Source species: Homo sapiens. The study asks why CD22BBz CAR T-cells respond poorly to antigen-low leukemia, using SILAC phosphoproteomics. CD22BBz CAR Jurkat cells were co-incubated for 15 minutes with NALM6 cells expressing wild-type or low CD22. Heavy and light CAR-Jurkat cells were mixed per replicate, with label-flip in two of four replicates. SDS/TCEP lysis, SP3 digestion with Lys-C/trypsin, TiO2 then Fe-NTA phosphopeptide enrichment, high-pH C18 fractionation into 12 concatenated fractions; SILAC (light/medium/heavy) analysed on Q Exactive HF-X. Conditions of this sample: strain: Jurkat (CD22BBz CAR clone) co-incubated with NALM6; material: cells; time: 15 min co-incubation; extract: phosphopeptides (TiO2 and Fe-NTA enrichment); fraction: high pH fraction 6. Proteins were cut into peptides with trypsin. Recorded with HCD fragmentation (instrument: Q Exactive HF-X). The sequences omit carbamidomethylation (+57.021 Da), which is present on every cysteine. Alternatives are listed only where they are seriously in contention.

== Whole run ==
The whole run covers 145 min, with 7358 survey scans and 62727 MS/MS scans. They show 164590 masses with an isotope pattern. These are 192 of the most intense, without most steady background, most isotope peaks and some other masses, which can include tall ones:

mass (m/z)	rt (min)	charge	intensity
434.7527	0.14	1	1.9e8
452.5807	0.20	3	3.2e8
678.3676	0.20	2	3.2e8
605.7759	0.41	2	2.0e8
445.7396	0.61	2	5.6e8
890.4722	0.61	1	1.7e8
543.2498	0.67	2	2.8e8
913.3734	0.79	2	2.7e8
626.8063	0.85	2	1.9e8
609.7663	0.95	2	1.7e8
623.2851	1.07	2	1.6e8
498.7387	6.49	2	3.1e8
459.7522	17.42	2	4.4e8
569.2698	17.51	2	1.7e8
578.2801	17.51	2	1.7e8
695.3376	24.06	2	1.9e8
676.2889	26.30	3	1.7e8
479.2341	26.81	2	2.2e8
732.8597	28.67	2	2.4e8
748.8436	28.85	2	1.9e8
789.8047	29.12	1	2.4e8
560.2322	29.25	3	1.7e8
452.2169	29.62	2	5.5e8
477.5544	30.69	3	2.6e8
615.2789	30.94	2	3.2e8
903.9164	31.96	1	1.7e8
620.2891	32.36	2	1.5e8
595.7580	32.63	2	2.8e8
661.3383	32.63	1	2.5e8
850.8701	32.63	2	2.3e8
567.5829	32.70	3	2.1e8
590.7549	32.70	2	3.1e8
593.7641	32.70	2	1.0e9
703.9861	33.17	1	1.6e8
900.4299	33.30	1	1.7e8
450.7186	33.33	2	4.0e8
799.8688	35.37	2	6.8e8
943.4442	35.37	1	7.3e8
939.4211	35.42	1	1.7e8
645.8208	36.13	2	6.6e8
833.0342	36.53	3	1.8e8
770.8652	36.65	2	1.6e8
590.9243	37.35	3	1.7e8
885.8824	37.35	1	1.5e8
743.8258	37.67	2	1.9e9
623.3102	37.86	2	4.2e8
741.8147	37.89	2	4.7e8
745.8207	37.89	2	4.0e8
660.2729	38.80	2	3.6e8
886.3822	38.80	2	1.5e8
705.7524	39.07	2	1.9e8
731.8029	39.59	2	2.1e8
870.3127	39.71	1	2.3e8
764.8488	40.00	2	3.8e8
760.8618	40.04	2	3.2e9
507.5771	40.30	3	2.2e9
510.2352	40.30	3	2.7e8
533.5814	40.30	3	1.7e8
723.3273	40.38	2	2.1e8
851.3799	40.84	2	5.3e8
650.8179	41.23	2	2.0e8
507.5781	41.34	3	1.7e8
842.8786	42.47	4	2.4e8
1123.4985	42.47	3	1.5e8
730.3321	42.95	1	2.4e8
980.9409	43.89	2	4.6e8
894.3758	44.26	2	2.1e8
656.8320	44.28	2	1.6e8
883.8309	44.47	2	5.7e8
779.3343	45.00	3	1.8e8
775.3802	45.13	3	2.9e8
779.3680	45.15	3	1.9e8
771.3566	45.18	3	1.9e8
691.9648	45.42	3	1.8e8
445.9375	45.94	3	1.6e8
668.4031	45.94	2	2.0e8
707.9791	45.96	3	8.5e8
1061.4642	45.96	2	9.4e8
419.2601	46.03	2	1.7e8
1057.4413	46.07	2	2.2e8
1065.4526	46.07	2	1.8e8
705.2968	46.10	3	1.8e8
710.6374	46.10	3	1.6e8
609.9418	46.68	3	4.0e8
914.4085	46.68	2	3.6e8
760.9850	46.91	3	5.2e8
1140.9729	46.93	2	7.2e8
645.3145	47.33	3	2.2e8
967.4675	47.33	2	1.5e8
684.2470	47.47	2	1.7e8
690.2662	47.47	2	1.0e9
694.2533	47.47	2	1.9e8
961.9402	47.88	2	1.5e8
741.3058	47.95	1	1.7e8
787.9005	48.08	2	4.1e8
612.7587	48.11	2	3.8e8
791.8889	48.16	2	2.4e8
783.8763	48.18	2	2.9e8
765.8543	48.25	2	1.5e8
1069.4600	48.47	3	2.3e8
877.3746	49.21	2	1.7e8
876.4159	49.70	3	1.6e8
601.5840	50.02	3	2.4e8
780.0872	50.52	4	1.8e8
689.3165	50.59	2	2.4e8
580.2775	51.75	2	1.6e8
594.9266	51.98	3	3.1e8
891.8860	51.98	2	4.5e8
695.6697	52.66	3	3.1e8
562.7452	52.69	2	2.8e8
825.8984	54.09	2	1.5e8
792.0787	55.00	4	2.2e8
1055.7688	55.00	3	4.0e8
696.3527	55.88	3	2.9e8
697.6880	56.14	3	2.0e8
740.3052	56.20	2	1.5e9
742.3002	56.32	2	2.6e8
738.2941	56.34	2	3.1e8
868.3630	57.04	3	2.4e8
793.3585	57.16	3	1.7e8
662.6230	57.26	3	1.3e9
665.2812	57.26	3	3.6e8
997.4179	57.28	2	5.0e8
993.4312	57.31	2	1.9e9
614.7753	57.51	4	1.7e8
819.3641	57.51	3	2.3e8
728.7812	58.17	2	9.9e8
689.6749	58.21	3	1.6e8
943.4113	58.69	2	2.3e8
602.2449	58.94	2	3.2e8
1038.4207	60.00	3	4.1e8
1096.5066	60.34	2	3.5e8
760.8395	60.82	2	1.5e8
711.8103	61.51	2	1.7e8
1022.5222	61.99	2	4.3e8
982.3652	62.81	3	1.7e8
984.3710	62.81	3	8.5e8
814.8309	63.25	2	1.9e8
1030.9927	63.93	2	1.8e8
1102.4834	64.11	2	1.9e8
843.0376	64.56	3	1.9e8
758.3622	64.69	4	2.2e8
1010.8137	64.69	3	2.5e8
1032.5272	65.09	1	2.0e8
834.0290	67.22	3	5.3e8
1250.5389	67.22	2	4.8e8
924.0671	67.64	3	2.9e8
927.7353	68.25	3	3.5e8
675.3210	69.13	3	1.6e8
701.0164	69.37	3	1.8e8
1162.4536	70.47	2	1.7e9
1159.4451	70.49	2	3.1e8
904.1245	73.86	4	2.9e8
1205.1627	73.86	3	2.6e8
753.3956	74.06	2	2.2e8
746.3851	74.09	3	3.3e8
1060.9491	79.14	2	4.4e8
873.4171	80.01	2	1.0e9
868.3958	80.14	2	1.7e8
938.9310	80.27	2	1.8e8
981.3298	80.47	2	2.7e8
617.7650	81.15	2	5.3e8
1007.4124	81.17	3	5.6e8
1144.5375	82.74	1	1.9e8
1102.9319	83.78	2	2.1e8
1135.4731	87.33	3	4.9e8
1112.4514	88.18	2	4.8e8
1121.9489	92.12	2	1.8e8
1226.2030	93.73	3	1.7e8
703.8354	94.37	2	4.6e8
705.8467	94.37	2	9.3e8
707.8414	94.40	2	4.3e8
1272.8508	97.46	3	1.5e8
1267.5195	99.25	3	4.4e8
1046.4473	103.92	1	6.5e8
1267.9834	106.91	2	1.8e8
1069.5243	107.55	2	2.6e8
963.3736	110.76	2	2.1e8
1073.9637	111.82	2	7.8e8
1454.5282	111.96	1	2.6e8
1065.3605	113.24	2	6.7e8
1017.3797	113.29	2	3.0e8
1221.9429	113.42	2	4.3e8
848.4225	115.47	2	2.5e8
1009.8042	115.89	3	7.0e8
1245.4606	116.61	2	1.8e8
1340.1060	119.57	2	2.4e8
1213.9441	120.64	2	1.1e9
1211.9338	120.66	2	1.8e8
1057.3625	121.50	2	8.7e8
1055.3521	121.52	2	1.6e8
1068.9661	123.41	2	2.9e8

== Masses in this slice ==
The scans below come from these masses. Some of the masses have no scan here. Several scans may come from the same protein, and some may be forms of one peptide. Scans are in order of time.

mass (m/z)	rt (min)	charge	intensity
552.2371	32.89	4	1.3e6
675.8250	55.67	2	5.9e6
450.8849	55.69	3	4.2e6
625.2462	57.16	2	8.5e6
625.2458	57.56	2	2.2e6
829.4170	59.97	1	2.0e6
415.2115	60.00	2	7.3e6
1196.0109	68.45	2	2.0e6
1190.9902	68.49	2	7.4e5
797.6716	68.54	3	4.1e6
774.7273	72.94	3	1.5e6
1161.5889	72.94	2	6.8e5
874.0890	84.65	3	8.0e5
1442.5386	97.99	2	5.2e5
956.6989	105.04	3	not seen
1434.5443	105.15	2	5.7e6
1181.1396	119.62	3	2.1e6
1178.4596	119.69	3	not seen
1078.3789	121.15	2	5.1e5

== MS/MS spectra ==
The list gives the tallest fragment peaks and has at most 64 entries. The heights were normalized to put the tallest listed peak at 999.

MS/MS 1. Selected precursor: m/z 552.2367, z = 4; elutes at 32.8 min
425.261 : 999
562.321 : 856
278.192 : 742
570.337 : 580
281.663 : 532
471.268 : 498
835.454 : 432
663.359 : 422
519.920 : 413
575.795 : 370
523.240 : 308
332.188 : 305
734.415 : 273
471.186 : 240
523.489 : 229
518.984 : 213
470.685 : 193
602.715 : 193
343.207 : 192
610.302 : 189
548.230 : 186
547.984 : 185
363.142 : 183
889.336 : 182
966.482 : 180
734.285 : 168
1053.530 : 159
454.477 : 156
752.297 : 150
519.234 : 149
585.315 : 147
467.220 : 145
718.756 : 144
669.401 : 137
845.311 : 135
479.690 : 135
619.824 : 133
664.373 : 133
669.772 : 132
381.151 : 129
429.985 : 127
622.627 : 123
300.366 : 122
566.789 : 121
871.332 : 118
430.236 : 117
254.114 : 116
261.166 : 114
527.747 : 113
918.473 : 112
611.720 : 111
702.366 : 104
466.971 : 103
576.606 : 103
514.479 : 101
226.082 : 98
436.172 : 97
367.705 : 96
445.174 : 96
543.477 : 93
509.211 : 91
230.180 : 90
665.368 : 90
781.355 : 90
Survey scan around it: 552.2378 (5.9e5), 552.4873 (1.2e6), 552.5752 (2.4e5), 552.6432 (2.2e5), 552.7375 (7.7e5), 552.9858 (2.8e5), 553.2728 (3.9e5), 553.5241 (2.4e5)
Best match: ENHGQADHS[+79.9663]PSMTATHFPR[+6.0201] (0.95)
Ion assignments: 226.082 -> b2-H2O | 261.166 -> y2-NH3 | 278.192 -> y2 | 281.663 -> y4++ | 332.188 -> y5++ | 363.142 -> b3-H2O | 367.705 -> y6++ | 381.151 -> b3 | 425.261 -> y3 | 436.172 -> b8-H2O++ | 445.174 -> b8++ | 479.690 -> b9-H3PO4++ | 527.747 -> parent-H3PO4++++ | 547.984 -> parent-NH3++++ | 548.230 -> b5-H2O | 562.321 -> y4 | 566.789 -> y10-H2O++ | 575.795 -> y10++ | 610.302 -> y11-H3PO4++ | 611.720 -> b11-H2O++ | 663.359 -> y5 | 734.285 -> b7-H2O | 734.415 -> y6 | 752.297 -> b7 | 835.454 -> y7 | 871.332 -> b8-H2O | 966.482 -> y8 | 1053.530 -> y9

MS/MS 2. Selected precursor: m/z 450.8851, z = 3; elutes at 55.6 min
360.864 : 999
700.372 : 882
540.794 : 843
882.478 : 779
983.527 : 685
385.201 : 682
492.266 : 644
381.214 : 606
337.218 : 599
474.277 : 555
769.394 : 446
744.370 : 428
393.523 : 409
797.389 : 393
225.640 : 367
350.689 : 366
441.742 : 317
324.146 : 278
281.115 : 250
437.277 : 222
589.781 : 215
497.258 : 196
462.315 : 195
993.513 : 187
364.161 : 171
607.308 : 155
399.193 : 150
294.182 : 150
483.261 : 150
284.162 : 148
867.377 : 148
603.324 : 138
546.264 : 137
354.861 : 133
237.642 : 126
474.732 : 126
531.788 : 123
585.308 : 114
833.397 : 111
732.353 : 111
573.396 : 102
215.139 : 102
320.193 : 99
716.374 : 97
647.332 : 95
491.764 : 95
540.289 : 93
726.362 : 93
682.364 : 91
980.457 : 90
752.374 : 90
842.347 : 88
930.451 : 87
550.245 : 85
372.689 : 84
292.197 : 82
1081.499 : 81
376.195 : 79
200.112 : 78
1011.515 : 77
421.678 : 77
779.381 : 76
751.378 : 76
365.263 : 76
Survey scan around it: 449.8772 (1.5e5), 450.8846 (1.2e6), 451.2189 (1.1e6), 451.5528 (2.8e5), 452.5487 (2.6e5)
Best match: TAPTLS[+79.9663]PEHWK[+4.0251] (0.99)
Ion assignments: 215.139 -> internal TL | 237.642 -> y3++ | 320.193 -> y2-NH3 | 324.146 -> internal HW | 337.218 -> y2 | 350.689 -> y5++ | 364.161 -> internal PEH | 385.201 -> y6-H3PO4++ | 393.523 -> y9+++ | 441.742 -> y7-H3PO4++ | 474.277 -> y3 | 492.266 -> y8-H3PO4++ | 540.794 -> y9-H3PO4++ | 550.245 -> internal PEHW | 585.308 -> y4-H2O | 589.781 -> y9++ | 603.324 -> y4 | 682.364 -> y5-H2O | 700.372 -> y5 | 769.394 -> y6-H3PO4 | 867.377 -> y6 | 882.478 -> y7-H3PO4 | 980.457 -> y7 | 983.527 -> y8-H3PO4 | 1081.499 -> y8

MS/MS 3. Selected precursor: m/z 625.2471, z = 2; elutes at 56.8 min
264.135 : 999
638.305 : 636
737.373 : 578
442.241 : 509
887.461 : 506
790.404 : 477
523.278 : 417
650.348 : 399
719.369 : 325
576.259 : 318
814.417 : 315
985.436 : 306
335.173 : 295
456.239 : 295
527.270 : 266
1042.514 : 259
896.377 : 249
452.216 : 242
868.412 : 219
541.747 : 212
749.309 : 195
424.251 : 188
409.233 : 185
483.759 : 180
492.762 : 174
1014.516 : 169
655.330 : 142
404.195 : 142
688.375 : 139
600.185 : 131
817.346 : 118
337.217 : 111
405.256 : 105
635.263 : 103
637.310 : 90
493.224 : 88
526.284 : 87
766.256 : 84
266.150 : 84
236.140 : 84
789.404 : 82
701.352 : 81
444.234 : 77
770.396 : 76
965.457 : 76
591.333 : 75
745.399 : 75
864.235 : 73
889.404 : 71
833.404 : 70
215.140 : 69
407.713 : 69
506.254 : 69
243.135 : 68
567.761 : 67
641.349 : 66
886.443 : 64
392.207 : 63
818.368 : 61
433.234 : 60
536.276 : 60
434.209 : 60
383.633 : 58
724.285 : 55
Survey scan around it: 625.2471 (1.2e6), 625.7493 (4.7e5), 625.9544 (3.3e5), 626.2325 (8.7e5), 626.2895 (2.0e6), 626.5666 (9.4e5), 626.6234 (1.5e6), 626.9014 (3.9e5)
Best match: S[+79.9663]PPAS[+79.9663]PESWK[+4.0251] (0.99)
Ion assignments: 264.135 -> b3-H3PO4 | 266.150 -> internal PPA | 335.173 -> b4-H3PO4 | 337.217 -> y2 | 424.251 -> y3 | 444.234 -> y8-H3PO4++ | 492.762 -> y9-H3PO4++ | 493.224 -> y8++ | 541.747 -> y9++ | 576.259 -> parent-H3PO4++ | 650.348 -> y5 | 719.369 -> y6-H3PO4 | 790.404 -> y7-H3PO4 | 817.346 -> y6 | 887.461 -> y8-H3PO4 | 985.436 -> y8

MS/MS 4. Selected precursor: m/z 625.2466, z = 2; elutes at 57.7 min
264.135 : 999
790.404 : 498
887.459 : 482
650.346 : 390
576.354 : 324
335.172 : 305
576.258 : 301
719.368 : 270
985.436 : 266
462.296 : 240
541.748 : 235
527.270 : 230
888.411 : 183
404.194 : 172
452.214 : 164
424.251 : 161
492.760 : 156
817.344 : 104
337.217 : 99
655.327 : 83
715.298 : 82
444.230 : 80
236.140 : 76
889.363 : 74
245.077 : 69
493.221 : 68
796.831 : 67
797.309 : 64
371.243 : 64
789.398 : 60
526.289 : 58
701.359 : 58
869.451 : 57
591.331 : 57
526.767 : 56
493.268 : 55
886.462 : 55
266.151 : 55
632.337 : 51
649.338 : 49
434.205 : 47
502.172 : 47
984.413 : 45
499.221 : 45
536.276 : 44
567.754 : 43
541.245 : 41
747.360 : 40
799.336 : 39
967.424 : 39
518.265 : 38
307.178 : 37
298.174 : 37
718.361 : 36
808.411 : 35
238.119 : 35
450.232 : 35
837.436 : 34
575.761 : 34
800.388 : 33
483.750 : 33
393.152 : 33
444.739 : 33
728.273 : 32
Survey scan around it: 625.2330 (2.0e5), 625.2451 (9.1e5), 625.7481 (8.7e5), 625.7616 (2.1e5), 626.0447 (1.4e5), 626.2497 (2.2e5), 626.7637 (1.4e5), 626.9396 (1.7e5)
Same precursor as scan 3. The peaks in common include scan 3's y2, y3, y5, y6, y8, y8++ and y9++.
Best match: S[+79.9663]PPAS[+79.9663]PESWK[+4.0251] (0.99)
Ion assignments: 264.135 -> b3-H3PO4 | 266.151 -> internal PPA | 335.172 -> b4-H3PO4 | 337.217 -> y2 | 424.251 -> y3 | 444.230 -> y8-H3PO4++ | 492.760 -> y9-H3PO4++ | 493.221 -> y8++ | 502.172 -> b5-H3PO4 | 541.748 -> y9++ | 576.258 -> parent-H3PO4++ | 632.337 -> y5-H2O | 650.346 -> y5 | 719.368 -> y6-H3PO4 | 728.273 -> b7-H3PO4 | 790.404 -> y7-H3PO4 | 799.336 -> y6-H2O | 817.344 -> y6 | 887.459 -> y8-H3PO4 | 967.424 -> y8-H2O | 985.436 -> y8

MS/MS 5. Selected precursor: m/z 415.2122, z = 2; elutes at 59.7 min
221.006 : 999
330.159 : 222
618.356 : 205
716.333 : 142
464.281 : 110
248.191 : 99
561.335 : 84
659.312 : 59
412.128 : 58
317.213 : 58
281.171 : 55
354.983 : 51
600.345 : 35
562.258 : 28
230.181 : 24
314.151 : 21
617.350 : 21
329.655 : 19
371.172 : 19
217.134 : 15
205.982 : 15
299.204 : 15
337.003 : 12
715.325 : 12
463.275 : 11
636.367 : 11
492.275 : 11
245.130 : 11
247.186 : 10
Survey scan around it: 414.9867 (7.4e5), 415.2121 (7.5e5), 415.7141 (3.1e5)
Best match: LGPFS[+79.9663]PK[+4.0251] (0.99)
Ion assignments: 217.134 -> internal PF-CO | 230.181 -> y2-H2O | 245.130 -> internal PF | 248.191 -> y2 | 281.171 -> y5-H3PO4++ | 317.213 -> y3-H3PO4 | 330.159 -> y5++ | 412.128 -> internal PFS[+79.9663] | 464.281 -> y4-H3PO4 | 561.335 -> y5-H3PO4 | 562.258 -> y4 | 618.356 -> y6-H3PO4 | 659.312 -> y5 | 716.333 -> y6

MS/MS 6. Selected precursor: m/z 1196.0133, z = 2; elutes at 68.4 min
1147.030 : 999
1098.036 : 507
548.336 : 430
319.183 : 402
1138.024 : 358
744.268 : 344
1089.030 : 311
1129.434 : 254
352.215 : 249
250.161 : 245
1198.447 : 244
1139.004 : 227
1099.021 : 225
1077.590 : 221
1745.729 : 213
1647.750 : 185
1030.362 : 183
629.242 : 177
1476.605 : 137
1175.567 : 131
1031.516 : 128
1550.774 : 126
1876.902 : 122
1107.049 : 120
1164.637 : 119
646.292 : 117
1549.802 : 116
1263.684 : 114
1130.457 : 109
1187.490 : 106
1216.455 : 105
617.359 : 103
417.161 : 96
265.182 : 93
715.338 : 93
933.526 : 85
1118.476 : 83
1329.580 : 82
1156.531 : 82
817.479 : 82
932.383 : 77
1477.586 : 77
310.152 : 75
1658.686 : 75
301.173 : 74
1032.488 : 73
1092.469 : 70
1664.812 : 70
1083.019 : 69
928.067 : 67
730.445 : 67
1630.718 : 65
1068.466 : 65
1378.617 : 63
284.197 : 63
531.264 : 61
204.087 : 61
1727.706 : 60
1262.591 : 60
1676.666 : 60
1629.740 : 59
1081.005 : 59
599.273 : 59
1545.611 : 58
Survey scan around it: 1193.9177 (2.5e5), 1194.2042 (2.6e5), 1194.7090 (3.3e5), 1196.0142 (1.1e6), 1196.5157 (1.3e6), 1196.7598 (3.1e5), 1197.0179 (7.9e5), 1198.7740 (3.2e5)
Best match: R[+6.0201]SS[+79.9663]PDDGNDVSPYSLS[+79.9663]PVSNK[+4.0251] (0.95)
Ion assignments: 250.161 -> b2 | 265.182 -> y2 | 319.183 -> b3-H3PO4 | 352.215 -> y3 | 417.161 -> b3 | 531.264 -> b5-H3PO4 | 548.336 -> y5 | 617.359 -> y6-H3PO4 | 629.242 -> b5 | 646.292 -> b6-H3PO4 | 715.338 -> y6 | 730.445 -> y7-H3PO4 | 744.268 -> b6 | 817.479 -> y8-H3PO4 | 932.383 -> b9-H3PO4 | 1030.362 -> b9 | 1077.590 -> y10-H3PO4 | 1118.476 -> b11-H3PO4 | 1129.434 -> b10 | 1147.030 -> parent-H3PO4++ | 1164.637 -> y11-H3PO4 | 1175.567 -> y10 | 1187.490 -> parent-NH3++ | 1198.447 -> b11-H2O | 1216.455 -> b11 | 1262.591 -> y11 | 1263.684 -> y12-H3PO4 | 1378.617 -> b13-H3PO4 | 1545.611 -> b14-H2O | 1549.802 -> y15-H3PO4 | 1629.740 -> y15-H2O | 1630.718 -> y15-NH3 | 1647.750 -> y15 | 1658.686 -> b15-H2O | 1664.812 -> y16-H3PO4 | 1745.729 -> b16-H3PO4 | 1876.902 -> y18-H3PO4

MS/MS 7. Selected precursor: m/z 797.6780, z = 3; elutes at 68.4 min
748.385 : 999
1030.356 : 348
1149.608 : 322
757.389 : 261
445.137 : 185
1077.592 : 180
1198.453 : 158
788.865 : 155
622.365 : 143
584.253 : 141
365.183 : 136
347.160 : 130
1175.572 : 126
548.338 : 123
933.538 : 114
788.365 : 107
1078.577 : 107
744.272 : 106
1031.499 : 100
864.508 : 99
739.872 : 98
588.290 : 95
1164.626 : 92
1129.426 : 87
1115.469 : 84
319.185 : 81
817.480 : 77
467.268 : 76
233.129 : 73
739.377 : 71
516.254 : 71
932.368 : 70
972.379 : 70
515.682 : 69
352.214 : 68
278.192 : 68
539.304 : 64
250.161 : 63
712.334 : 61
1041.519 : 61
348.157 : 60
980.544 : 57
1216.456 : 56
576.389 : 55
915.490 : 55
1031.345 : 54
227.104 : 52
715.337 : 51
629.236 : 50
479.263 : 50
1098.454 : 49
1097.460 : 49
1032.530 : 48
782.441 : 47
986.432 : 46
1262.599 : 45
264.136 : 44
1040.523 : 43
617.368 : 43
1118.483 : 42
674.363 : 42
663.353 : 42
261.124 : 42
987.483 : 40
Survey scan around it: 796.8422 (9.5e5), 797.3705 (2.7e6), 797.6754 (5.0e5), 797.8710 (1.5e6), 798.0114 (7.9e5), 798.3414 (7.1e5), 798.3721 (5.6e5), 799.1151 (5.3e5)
The same neutral mass as scan 6, in a different charge state and at about the same time. The peaks in common include that scan's b9, b10, b11, y3, y5, y6, y10 and y11.
Best match: R[+6.0201]SS[+79.9663]PDDGNDVSPYSLS[+79.9663]PVSNK[+4.0251] (0.90) or R[+6.0201]S[+79.9663]SPDDGNDVSPYSLS[+79.9663]PVSNK[+4.0251] (0.05)
Ion assignments for the first candidate: 250.161 -> b2 | 319.185 -> b3-H3PO4 | 348.157 -> internal SPY | 352.214 -> y3 | 515.682 -> b9++ | 539.304 -> y10-H3PO4++ | 548.338 -> y5 | 588.290 -> y10++ | 629.236 -> b5 | 715.337 -> y6 | 744.272 -> b6 | 817.480 -> y8-H3PO4 | 932.368 -> b9-H3PO4 | 980.544 -> y9-H3PO4 | 1030.356 -> b9 | 1077.592 -> y10-H3PO4 | 1118.483 -> b11-H3PO4 | 1129.426 -> b10 | 1164.626 -> y11-H3PO4 | 1175.572 -> y10 | 1198.453 -> b11-H2O | 1216.456 -> b11 | 1262.599 -> y11

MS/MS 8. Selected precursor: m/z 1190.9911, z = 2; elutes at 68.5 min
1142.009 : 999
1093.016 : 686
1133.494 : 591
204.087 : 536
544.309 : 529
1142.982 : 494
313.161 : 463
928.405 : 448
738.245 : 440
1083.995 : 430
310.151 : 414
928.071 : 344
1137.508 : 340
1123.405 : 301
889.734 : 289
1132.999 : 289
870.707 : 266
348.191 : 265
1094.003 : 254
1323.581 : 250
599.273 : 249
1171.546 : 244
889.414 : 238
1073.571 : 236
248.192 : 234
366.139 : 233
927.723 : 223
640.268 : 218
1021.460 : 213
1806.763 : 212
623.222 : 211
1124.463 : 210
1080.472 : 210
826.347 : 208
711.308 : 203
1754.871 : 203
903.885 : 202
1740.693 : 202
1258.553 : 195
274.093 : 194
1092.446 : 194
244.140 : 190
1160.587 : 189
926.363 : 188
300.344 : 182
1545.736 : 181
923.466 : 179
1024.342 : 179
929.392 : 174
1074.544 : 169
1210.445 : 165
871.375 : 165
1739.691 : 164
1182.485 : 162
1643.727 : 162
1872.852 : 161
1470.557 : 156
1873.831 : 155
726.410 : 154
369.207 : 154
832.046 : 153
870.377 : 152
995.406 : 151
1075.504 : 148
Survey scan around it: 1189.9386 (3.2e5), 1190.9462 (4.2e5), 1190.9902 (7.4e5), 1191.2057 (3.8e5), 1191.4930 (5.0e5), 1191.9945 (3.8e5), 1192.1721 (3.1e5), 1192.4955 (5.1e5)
Best match: RSS[+79.9663]PDDGNDVSPYSLS[+79.9663]PVSNK (0.95)
Ion assignments: 244.140 -> b2 | 313.161 -> b3-H3PO4 | 348.191 -> y3 | 544.309 -> y5 | 623.222 -> b5 | 640.268 -> b6-H3PO4 | 711.308 -> y6 | 726.410 -> y7-H3PO4 | 738.245 -> b6 | 871.375 -> y16-NH3++ | 926.363 -> b9-H3PO4 | 928.405 -> y17-H2O++ | 1024.342 -> b9 | 1073.571 -> y10-H3PO4 | 1123.405 -> b10 | 1142.009 -> parent-H3PO4++ | 1160.587 -> y11-H3PO4 | 1171.546 -> y10 | 1182.485 -> parent-NH3++ | 1210.445 -> b11 | 1258.553 -> y11 | 1470.557 -> b13 | 1545.736 -> y15-H3PO4 | 1643.727 -> y15 | 1739.691 -> b16-H3PO4 | 1740.693 -> b16-H3PO4 13C | 1872.852 -> y18-H3PO4

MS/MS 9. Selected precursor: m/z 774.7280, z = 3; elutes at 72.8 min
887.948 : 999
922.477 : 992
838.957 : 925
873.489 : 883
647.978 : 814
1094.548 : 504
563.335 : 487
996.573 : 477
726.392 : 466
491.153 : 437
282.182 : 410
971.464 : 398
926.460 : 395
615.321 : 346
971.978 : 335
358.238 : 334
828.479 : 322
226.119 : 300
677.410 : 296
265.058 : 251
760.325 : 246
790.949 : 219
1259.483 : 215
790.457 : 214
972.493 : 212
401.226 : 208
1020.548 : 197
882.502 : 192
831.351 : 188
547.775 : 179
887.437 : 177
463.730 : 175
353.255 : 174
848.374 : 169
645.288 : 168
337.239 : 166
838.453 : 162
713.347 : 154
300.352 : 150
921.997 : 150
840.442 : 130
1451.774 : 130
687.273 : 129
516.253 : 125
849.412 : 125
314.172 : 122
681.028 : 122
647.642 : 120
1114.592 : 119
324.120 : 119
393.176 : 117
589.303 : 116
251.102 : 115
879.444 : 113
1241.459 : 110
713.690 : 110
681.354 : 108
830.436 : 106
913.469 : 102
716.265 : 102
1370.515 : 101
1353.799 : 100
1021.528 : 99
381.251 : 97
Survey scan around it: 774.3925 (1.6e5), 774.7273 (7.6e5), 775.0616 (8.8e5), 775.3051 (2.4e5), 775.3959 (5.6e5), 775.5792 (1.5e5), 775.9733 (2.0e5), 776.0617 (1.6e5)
Best match: LAPVPS[+79.9663]PEPQK[+4.0251]PAPVS[+79.9663]PESVK[+4.0251] (0.90)
Ion assignments: 282.182 -> b3 | 337.239 -> y3 | 353.255 -> a4 | 358.238 -> internal PQK[+4.0251] | 381.251 -> b4 | 463.730 -> y8++ | 491.153 -> internal PS[+79.9663]PE | 547.775 -> y10++ | 563.335 -> y5 | 677.410 -> y13-H3PO4++ | 687.273 -> internal PVPS[+79.9663]PE | 716.265 -> internal PS[+79.9663]PEPQ | 726.392 -> y13++ | 790.457 -> y15-H3PO4++ | 828.479 -> y8-H3PO4 | 830.436 -> y15-H2O++ | 922.477 -> y17-H3PO4++ | 926.460 -> y8 | 971.464 -> y17++ | 996.573 -> y10-H3PO4 | 1094.548 -> y10 | 1353.799 -> y13-H3PO4 | 1451.774 -> y13

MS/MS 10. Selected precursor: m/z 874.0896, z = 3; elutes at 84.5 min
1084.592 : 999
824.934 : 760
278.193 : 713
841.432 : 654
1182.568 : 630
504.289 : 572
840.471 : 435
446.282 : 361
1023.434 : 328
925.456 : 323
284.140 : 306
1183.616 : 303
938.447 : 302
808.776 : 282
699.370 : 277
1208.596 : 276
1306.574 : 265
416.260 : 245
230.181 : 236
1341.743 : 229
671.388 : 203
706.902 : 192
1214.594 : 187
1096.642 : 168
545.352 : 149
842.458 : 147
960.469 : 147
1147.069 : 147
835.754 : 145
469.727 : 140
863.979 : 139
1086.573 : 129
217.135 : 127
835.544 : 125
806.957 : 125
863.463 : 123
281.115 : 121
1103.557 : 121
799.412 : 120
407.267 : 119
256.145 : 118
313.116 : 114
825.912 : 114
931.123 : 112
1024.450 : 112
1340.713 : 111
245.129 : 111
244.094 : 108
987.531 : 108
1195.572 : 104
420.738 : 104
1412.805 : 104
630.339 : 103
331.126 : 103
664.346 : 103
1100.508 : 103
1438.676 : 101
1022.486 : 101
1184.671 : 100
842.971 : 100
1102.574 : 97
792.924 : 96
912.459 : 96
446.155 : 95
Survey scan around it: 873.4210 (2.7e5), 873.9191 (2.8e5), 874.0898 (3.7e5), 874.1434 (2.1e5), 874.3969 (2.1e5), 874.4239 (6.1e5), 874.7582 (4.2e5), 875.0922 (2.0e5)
Best match: K[+4.0251]PSPSES[+79.9663]PEPWK[+4.0251]PFPAVS[+79.9663]PEPR[+6.0201] (0.95)
Ion assignments: 217.135 -> internal PF-CO | 230.181 -> b2 | 245.129 -> internal PF | 256.145 -> internal PW-CO | 278.193 -> y2 | 284.140 -> internal PW | 416.260 -> internal PWK[+4.0251] | 420.738 -> y8-H3PO4++ | 469.727 -> y8++ | 504.289 -> y4 | 630.339 -> b6 | 699.370 -> b7-H3PO4 | 792.924 -> b14-H3PO4++ | 799.412 -> y13++ | 840.471 -> y8-H3PO4 | 841.432 -> parent-H3PO4+++ | 863.463 -> y15-H3PO4++ | 912.459 -> y15++ | 925.456 -> b9-H3PO4 | 938.447 -> y8 | 987.531 -> y9-H3PO4 | 1023.434 -> b9 | 1084.592 -> y10-H3PO4 | 1147.069 -> y20-H3PO4++ | 1182.568 -> y10 | 1195.572 -> y21-H3PO4++ | 1208.596 -> b11-H3PO4 | 1306.574 -> b11 | 1340.713 -> b12-H3PO4 | 1438.676 -> b12

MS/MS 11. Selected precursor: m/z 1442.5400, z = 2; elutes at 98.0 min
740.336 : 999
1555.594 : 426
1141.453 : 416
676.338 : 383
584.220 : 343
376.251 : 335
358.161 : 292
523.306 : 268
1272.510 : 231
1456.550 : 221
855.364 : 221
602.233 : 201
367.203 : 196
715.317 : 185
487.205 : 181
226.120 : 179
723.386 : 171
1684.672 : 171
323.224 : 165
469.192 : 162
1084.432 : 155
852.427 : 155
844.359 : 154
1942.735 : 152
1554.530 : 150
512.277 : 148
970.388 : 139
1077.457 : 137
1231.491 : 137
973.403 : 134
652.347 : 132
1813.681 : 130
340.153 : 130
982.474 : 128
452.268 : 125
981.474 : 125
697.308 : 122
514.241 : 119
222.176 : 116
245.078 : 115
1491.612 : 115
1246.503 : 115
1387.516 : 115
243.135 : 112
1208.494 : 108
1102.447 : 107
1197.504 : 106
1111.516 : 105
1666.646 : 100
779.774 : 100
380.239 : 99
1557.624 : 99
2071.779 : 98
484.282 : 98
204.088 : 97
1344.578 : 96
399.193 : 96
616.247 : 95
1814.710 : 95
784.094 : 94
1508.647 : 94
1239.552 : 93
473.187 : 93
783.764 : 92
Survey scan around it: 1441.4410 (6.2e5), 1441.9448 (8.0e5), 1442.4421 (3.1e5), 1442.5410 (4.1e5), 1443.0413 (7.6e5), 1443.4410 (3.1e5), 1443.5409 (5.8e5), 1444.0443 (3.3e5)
Best match: EDLEDLEEEEVS[+79.9663]DMGNDDPEM[+15.9949]GER[+6.0201] (0.99)
Ion assignments: 243.135 -> internal LE | 245.078 -> b2 | 340.153 -> b3-H2O | 358.161 -> b3 | 367.203 -> y3 | 469.192 -> b4-H2O | 473.187 -> internal DLED | 487.205 -> b4 | 514.241 -> y4 | 584.220 -> b5-H2O | 602.233 -> b5 | 676.338 -> y6-CH4SO | 697.308 -> b6-H2O | 715.317 -> b6 | 740.336 -> y6 | 844.359 -> b7 | 855.364 -> y7 | 970.388 -> y8 | 973.403 -> b8 | 1077.457 -> y10-CH4SO | 1084.432 -> y9 | 1102.447 -> b9 | 1141.453 -> y10 | 1208.494 -> y11-CH4SO | 1231.491 -> b10 | 1272.510 -> y11 | 1387.516 -> y12 | 1456.550 -> y13-H3PO4 | 1554.530 -> y13 | 1684.672 -> y15-H3PO4 | 1942.735 -> y17-H3PO4 | 2071.779 -> y18-H3PO4

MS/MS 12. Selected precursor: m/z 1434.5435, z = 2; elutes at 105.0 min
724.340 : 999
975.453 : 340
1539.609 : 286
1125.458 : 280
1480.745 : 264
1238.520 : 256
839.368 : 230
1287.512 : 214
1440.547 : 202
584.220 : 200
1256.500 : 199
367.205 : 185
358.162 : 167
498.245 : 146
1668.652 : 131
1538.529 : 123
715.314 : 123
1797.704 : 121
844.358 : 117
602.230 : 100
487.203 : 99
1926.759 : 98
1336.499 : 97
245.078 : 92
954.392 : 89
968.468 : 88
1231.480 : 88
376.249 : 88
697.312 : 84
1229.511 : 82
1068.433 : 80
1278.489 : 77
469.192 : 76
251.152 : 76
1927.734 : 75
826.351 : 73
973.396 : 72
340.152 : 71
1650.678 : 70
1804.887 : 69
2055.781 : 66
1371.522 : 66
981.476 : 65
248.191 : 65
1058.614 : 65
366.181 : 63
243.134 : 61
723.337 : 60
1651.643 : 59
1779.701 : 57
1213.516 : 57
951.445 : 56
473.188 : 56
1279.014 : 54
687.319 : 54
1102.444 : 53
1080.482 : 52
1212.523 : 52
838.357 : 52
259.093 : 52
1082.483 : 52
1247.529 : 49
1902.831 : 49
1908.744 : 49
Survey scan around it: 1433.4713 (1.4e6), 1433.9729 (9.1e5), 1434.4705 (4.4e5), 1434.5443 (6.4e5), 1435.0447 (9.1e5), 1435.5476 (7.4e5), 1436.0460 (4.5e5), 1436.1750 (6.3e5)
Compared with scan 11, this peptide measures about 15.99 Da lighter. Recurring here: that scan's b4, b5, b6, b7, b8, b9, b10 and y3. Moved by the same mass: scan 11's y4 to 498.245, y6 to 724.340, y7 to 839.368, y8 to 954.392, y9 to 1068.433.
Best match: EDLEDLEEEEVS[+79.9663]DMGNDDPEMGER[+6.0201] (0.99)
Ion assignments: 243.134 -> internal LE | 245.078 -> b2 | 259.093 -> internal EE | 340.152 -> b3-H2O | 358.162 -> b3 | 367.205 -> y3 | 469.192 -> b4-H2O | 473.188 -> internal DLED | 487.203 -> b4 | 498.245 -> y4 | 584.220 -> b5-H2O | 602.230 -> b5 | 687.319 -> a6 | 697.312 -> b6-H2O | 715.314 -> b6 | 724.340 -> y6 | 826.351 -> b7-H2O | 839.368 -> y7 | 844.358 -> b7 | 954.392 -> y8 | 973.396 -> b8 | 1068.433 -> y9 | 1102.444 -> b9 | 1125.458 -> y10 | 1231.480 -> b10 | 1256.500 -> y11 | 1371.522 -> y12 | 1440.547 -> y13-H3PO4 | 1538.529 -> y13 | 1539.609 -> y14-H3PO4 | 1668.652 -> y15-H3PO4 | 1797.704 -> y16-H3PO4 | 1926.759 -> y17-H3PO4 | 2055.781 -> y18-H3PO4

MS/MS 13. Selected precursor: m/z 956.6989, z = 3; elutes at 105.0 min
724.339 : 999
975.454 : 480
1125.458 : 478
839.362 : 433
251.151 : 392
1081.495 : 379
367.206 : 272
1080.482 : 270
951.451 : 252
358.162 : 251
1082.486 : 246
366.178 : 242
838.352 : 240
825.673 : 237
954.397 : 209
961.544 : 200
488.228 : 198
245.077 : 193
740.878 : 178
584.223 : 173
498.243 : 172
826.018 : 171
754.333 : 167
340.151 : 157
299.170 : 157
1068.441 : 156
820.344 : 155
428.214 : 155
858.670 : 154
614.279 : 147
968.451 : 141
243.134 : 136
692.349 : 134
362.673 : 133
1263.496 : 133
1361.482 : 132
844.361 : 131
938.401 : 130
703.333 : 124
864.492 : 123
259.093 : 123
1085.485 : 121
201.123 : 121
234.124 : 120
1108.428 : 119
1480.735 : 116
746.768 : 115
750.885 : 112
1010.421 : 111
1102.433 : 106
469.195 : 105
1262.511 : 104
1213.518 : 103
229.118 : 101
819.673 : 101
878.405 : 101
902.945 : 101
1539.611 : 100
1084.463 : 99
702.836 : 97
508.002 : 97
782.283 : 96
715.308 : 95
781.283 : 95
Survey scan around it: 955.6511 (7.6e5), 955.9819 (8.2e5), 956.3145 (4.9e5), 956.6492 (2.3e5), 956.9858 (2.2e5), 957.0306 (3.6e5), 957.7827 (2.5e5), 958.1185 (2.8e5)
Same neutral mass as scan 12, in a different charge state and at about the same time. Shared peaks include that scan's b9, y3, y4, y6, y7, y8, y9 and y10.
Best match: EDLEDLEEEEVS[+79.9663]DMGNDDPEMGER[+6.0201] (0.99)
Ion assignments: 245.077 -> b2 | 340.151 -> b3-H2O | 358.162 -> b3 | 362.673 -> y6++ | 367.206 -> y3 | 469.195 -> b4-H2O | 498.243 -> y4 | 584.223 -> b5-H2O | 715.308 -> b6 | 724.339 -> y6 | 839.362 -> y7 | 844.361 -> b7 | 954.397 -> y8 | 1068.441 -> y9 | 1102.433 -> b9 | 1108.428 -> y10-NH3 | 1125.458 -> y10 | 1263.496 -> y22-H3PO4++ | 1361.482 -> y23-NH3++ | 1539.611 -> y14-H3PO4

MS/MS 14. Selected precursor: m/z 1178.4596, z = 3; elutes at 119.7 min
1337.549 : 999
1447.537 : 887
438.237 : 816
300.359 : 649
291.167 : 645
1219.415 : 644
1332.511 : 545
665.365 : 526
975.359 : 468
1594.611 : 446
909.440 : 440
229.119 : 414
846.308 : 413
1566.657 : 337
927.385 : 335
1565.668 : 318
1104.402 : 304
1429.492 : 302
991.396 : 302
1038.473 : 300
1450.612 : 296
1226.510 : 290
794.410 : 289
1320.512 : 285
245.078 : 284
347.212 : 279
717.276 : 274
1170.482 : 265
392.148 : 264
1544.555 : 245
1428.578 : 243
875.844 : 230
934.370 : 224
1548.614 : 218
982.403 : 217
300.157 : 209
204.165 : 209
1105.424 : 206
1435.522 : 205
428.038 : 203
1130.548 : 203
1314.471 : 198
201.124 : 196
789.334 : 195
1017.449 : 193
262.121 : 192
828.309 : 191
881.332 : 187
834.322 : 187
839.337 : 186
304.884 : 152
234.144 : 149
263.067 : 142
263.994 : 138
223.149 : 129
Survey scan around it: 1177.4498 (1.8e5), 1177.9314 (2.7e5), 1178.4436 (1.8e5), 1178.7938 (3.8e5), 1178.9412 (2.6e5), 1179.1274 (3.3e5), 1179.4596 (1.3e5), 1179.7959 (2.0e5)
Best match: KDDNDEEEEDIDFFEDIDS[+79.9663]DEDEGGLFGSK (0.99)
Ion assignments: 201.124 -> internal DI-CO | 229.119 -> internal DI | 234.144 -> y2 | 245.078 -> internal DE | 291.167 -> y3 | 392.148 -> internal FED | 438.237 -> y4 | 665.365 -> y7 | 717.276 -> b6 | 794.410 -> y8 | 828.309 -> b7-H2O | 846.308 -> b7 | 909.440 -> y9 | 975.359 -> b8 | 1038.473 -> y10 | 1104.402 -> b9 | 1219.415 -> b10 | 1320.512 -> y12 | 1332.511 -> b11 | 1337.549 -> y13-H3PO4 | 1435.522 -> y13 | 1447.537 -> b12 | 1548.614 -> y14 | 1565.668 -> y15-H3PO4 | 1594.611 -> b13

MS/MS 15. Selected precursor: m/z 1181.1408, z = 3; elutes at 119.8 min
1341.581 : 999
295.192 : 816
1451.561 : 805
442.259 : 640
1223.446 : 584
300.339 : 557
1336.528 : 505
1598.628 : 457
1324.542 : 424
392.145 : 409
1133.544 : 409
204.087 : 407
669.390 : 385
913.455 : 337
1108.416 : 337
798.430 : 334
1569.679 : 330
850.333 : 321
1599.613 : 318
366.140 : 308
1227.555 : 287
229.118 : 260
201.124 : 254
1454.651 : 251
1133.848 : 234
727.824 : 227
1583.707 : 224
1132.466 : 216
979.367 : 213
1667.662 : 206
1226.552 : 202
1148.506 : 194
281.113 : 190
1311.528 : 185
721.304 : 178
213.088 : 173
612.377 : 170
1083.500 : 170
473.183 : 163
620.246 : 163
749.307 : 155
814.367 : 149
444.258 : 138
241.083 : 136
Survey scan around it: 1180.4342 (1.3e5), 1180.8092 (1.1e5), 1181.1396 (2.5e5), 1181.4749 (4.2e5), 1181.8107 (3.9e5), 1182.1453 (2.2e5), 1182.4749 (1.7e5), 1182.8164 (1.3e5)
Best match: K[+4.0251]DDNDEEEEDIDFFEDIDS[+79.9663]DEDEGGLFGSK[+4.0251] (0.99)
Ion assignments: 201.124 -> internal DI-CO | 229.118 -> internal DI | 295.192 -> y3 | 392.145 -> internal FED | 442.259 -> y4 | 612.377 -> y6 | 669.390 -> y7 | 721.304 -> b6 | 727.824 -> y14-H3PO4++ | 798.430 -> y8 | 850.333 -> b7 | 913.455 -> y9 | 979.367 -> b8 | 1108.416 -> b9 | 1223.446 -> b10 | 1226.552 -> y12-H3PO4 | 1227.555 -> y12-H3PO4 13C | 1324.542 -> y12 | 1336.528 -> b11 | 1341.581 -> y13-H3PO4 | 1451.561 -> b12 | 1454.651 -> y14-H3PO4 | 1569.679 -> y15-H3PO4 | 1598.628 -> b13 | 1667.662 -> y15

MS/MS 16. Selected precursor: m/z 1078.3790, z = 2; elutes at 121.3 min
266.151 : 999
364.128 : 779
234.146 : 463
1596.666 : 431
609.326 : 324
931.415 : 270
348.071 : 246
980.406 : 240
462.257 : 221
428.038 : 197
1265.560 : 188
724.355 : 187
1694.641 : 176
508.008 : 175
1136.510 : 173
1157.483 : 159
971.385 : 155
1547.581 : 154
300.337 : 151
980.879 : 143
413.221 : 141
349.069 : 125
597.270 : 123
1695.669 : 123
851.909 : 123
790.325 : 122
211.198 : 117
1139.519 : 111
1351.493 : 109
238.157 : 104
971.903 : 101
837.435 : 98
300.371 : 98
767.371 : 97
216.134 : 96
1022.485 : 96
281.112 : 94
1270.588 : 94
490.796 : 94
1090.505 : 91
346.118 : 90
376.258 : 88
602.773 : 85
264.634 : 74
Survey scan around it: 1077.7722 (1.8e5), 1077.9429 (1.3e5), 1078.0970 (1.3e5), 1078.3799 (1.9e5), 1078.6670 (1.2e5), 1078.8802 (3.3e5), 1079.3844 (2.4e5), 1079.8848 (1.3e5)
Best match: S[+79.9663]PVFS[+79.9663]DEDS[+79.9663]DLDFDISK (0.95)
Ion assignments: 216.134 -> y2-H2O | 234.146 -> y2 | 266.151 -> b3-H3PO4 | 346.118 -> b3-H2O | 364.128 -> b3 | 413.221 -> b4-H3PO4 | 462.257 -> y4 | 609.326 -> y5 | 724.355 -> y6 | 837.435 -> y7 | 1136.510 -> y10-H3PO4 | 1265.560 -> y11-H3PO4 | 1547.581 -> y13-H3PO4 | 1694.641 -> y14-H3PO4

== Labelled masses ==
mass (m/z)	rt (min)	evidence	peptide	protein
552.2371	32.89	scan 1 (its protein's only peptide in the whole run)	ENHGQADHS[+79.9663]PSMTATHFPR[+6.0201]	SH3BP1 (or a close relative) (rests on one peptide)
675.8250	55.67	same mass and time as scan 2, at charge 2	TAPTLS[+79.9663]PEHWK[+4.0251]	CHAMP1
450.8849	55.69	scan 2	TAPTLS[+79.9663]PEHWK[+4.0251]	CHAMP1
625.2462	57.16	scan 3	S[+79.9663]PPAS[+79.9663]PESWK[+4.0251]	CHAMP1
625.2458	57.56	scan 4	S[+79.9663]PPAS[+79.9663]PESWK[+4.0251]	CHAMP1
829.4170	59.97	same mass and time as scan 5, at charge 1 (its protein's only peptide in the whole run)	LGPFS[+79.9663]PK[+4.0251]	ZNF296 (rests on one peptide)
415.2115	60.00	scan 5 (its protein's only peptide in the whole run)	LGPFS[+79.9663]PK[+4.0251]	ZNF296 (rests on one peptide)
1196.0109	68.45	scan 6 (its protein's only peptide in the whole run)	R[+6.0201]SS[+79.9663]PDDGNDVSPYSLS[+79.9663]PVSNK[+4.0251]	FZR1 (rests on one peptide)
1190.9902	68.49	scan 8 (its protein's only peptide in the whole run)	RSS[+79.9663]PDDGNDVSPYSLS[+79.9663]PVSNK	FZR1 (rests on one peptide)
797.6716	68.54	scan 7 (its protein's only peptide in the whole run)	R[+6.0201]SS[+79.9663]PDDGNDVSPYSLS[+79.9663]PVSNK[+4.0251] (site uncertain)	FZR1 (rests on one peptide)
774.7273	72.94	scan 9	LAPVPS[+79.9663]PEPQK[+4.0251]PAPVS[+79.9663]PESVK[+4.0251]	CHAMP1
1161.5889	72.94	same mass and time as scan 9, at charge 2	LAPVPS[+79.9663]PEPQK[+4.0251]PAPVS[+79.9663]PESVK[+4.0251]	CHAMP1
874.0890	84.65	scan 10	K[+4.0251]PSPSES[+79.9663]PEPWK[+4.0251]PFPAVS[+79.9663]PEPR[+6.0201]	CHAMP1
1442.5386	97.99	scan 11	EDLEDLEEEEVS[+79.9663]DMGNDDPEM[+15.9949]GER[+6.0201]	MPHOSPH10
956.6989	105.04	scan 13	EDLEDLEEEEVS[+79.9663]DMGNDDPEMGER[+6.0201]	MPHOSPH10
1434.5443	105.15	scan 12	EDLEDLEEEEVS[+79.9663]DMGNDDPEMGER[+6.0201]	MPHOSPH10
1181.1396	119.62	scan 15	K[+4.0251]DDNDEEEEDIDFFEDIDS[+79.9663]DEDEGGLFGSK[+4.0251]	MPHOSPH10
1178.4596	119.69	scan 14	KDDNDEEEEDIDFFEDIDS[+79.9663]DEDEGGLFGSK	MPHOSPH10
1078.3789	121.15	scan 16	S[+79.9663]PVFS[+79.9663]DEDS[+79.9663]DLDFDISK	MPHOSPH10

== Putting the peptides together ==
- Scans 2, 3, 4, 9 and 10: 4 peptides of Chromosome alignment-maintaining phosphoprotein 1 (CHAMP1, Q96JM3). These scans cover residues 199-219, 280-301, 382-391 and 400-410 of its 812 residues.
- Scans 11, 12, 13, 14, 15 and 16: 3 peptides of U3 small nucleolar ribonucleoprotein protein MPP10 (MPHOSPH10, O00566). These scans cover residues 128-151, 163-179 and 224-253 of its 681 residues.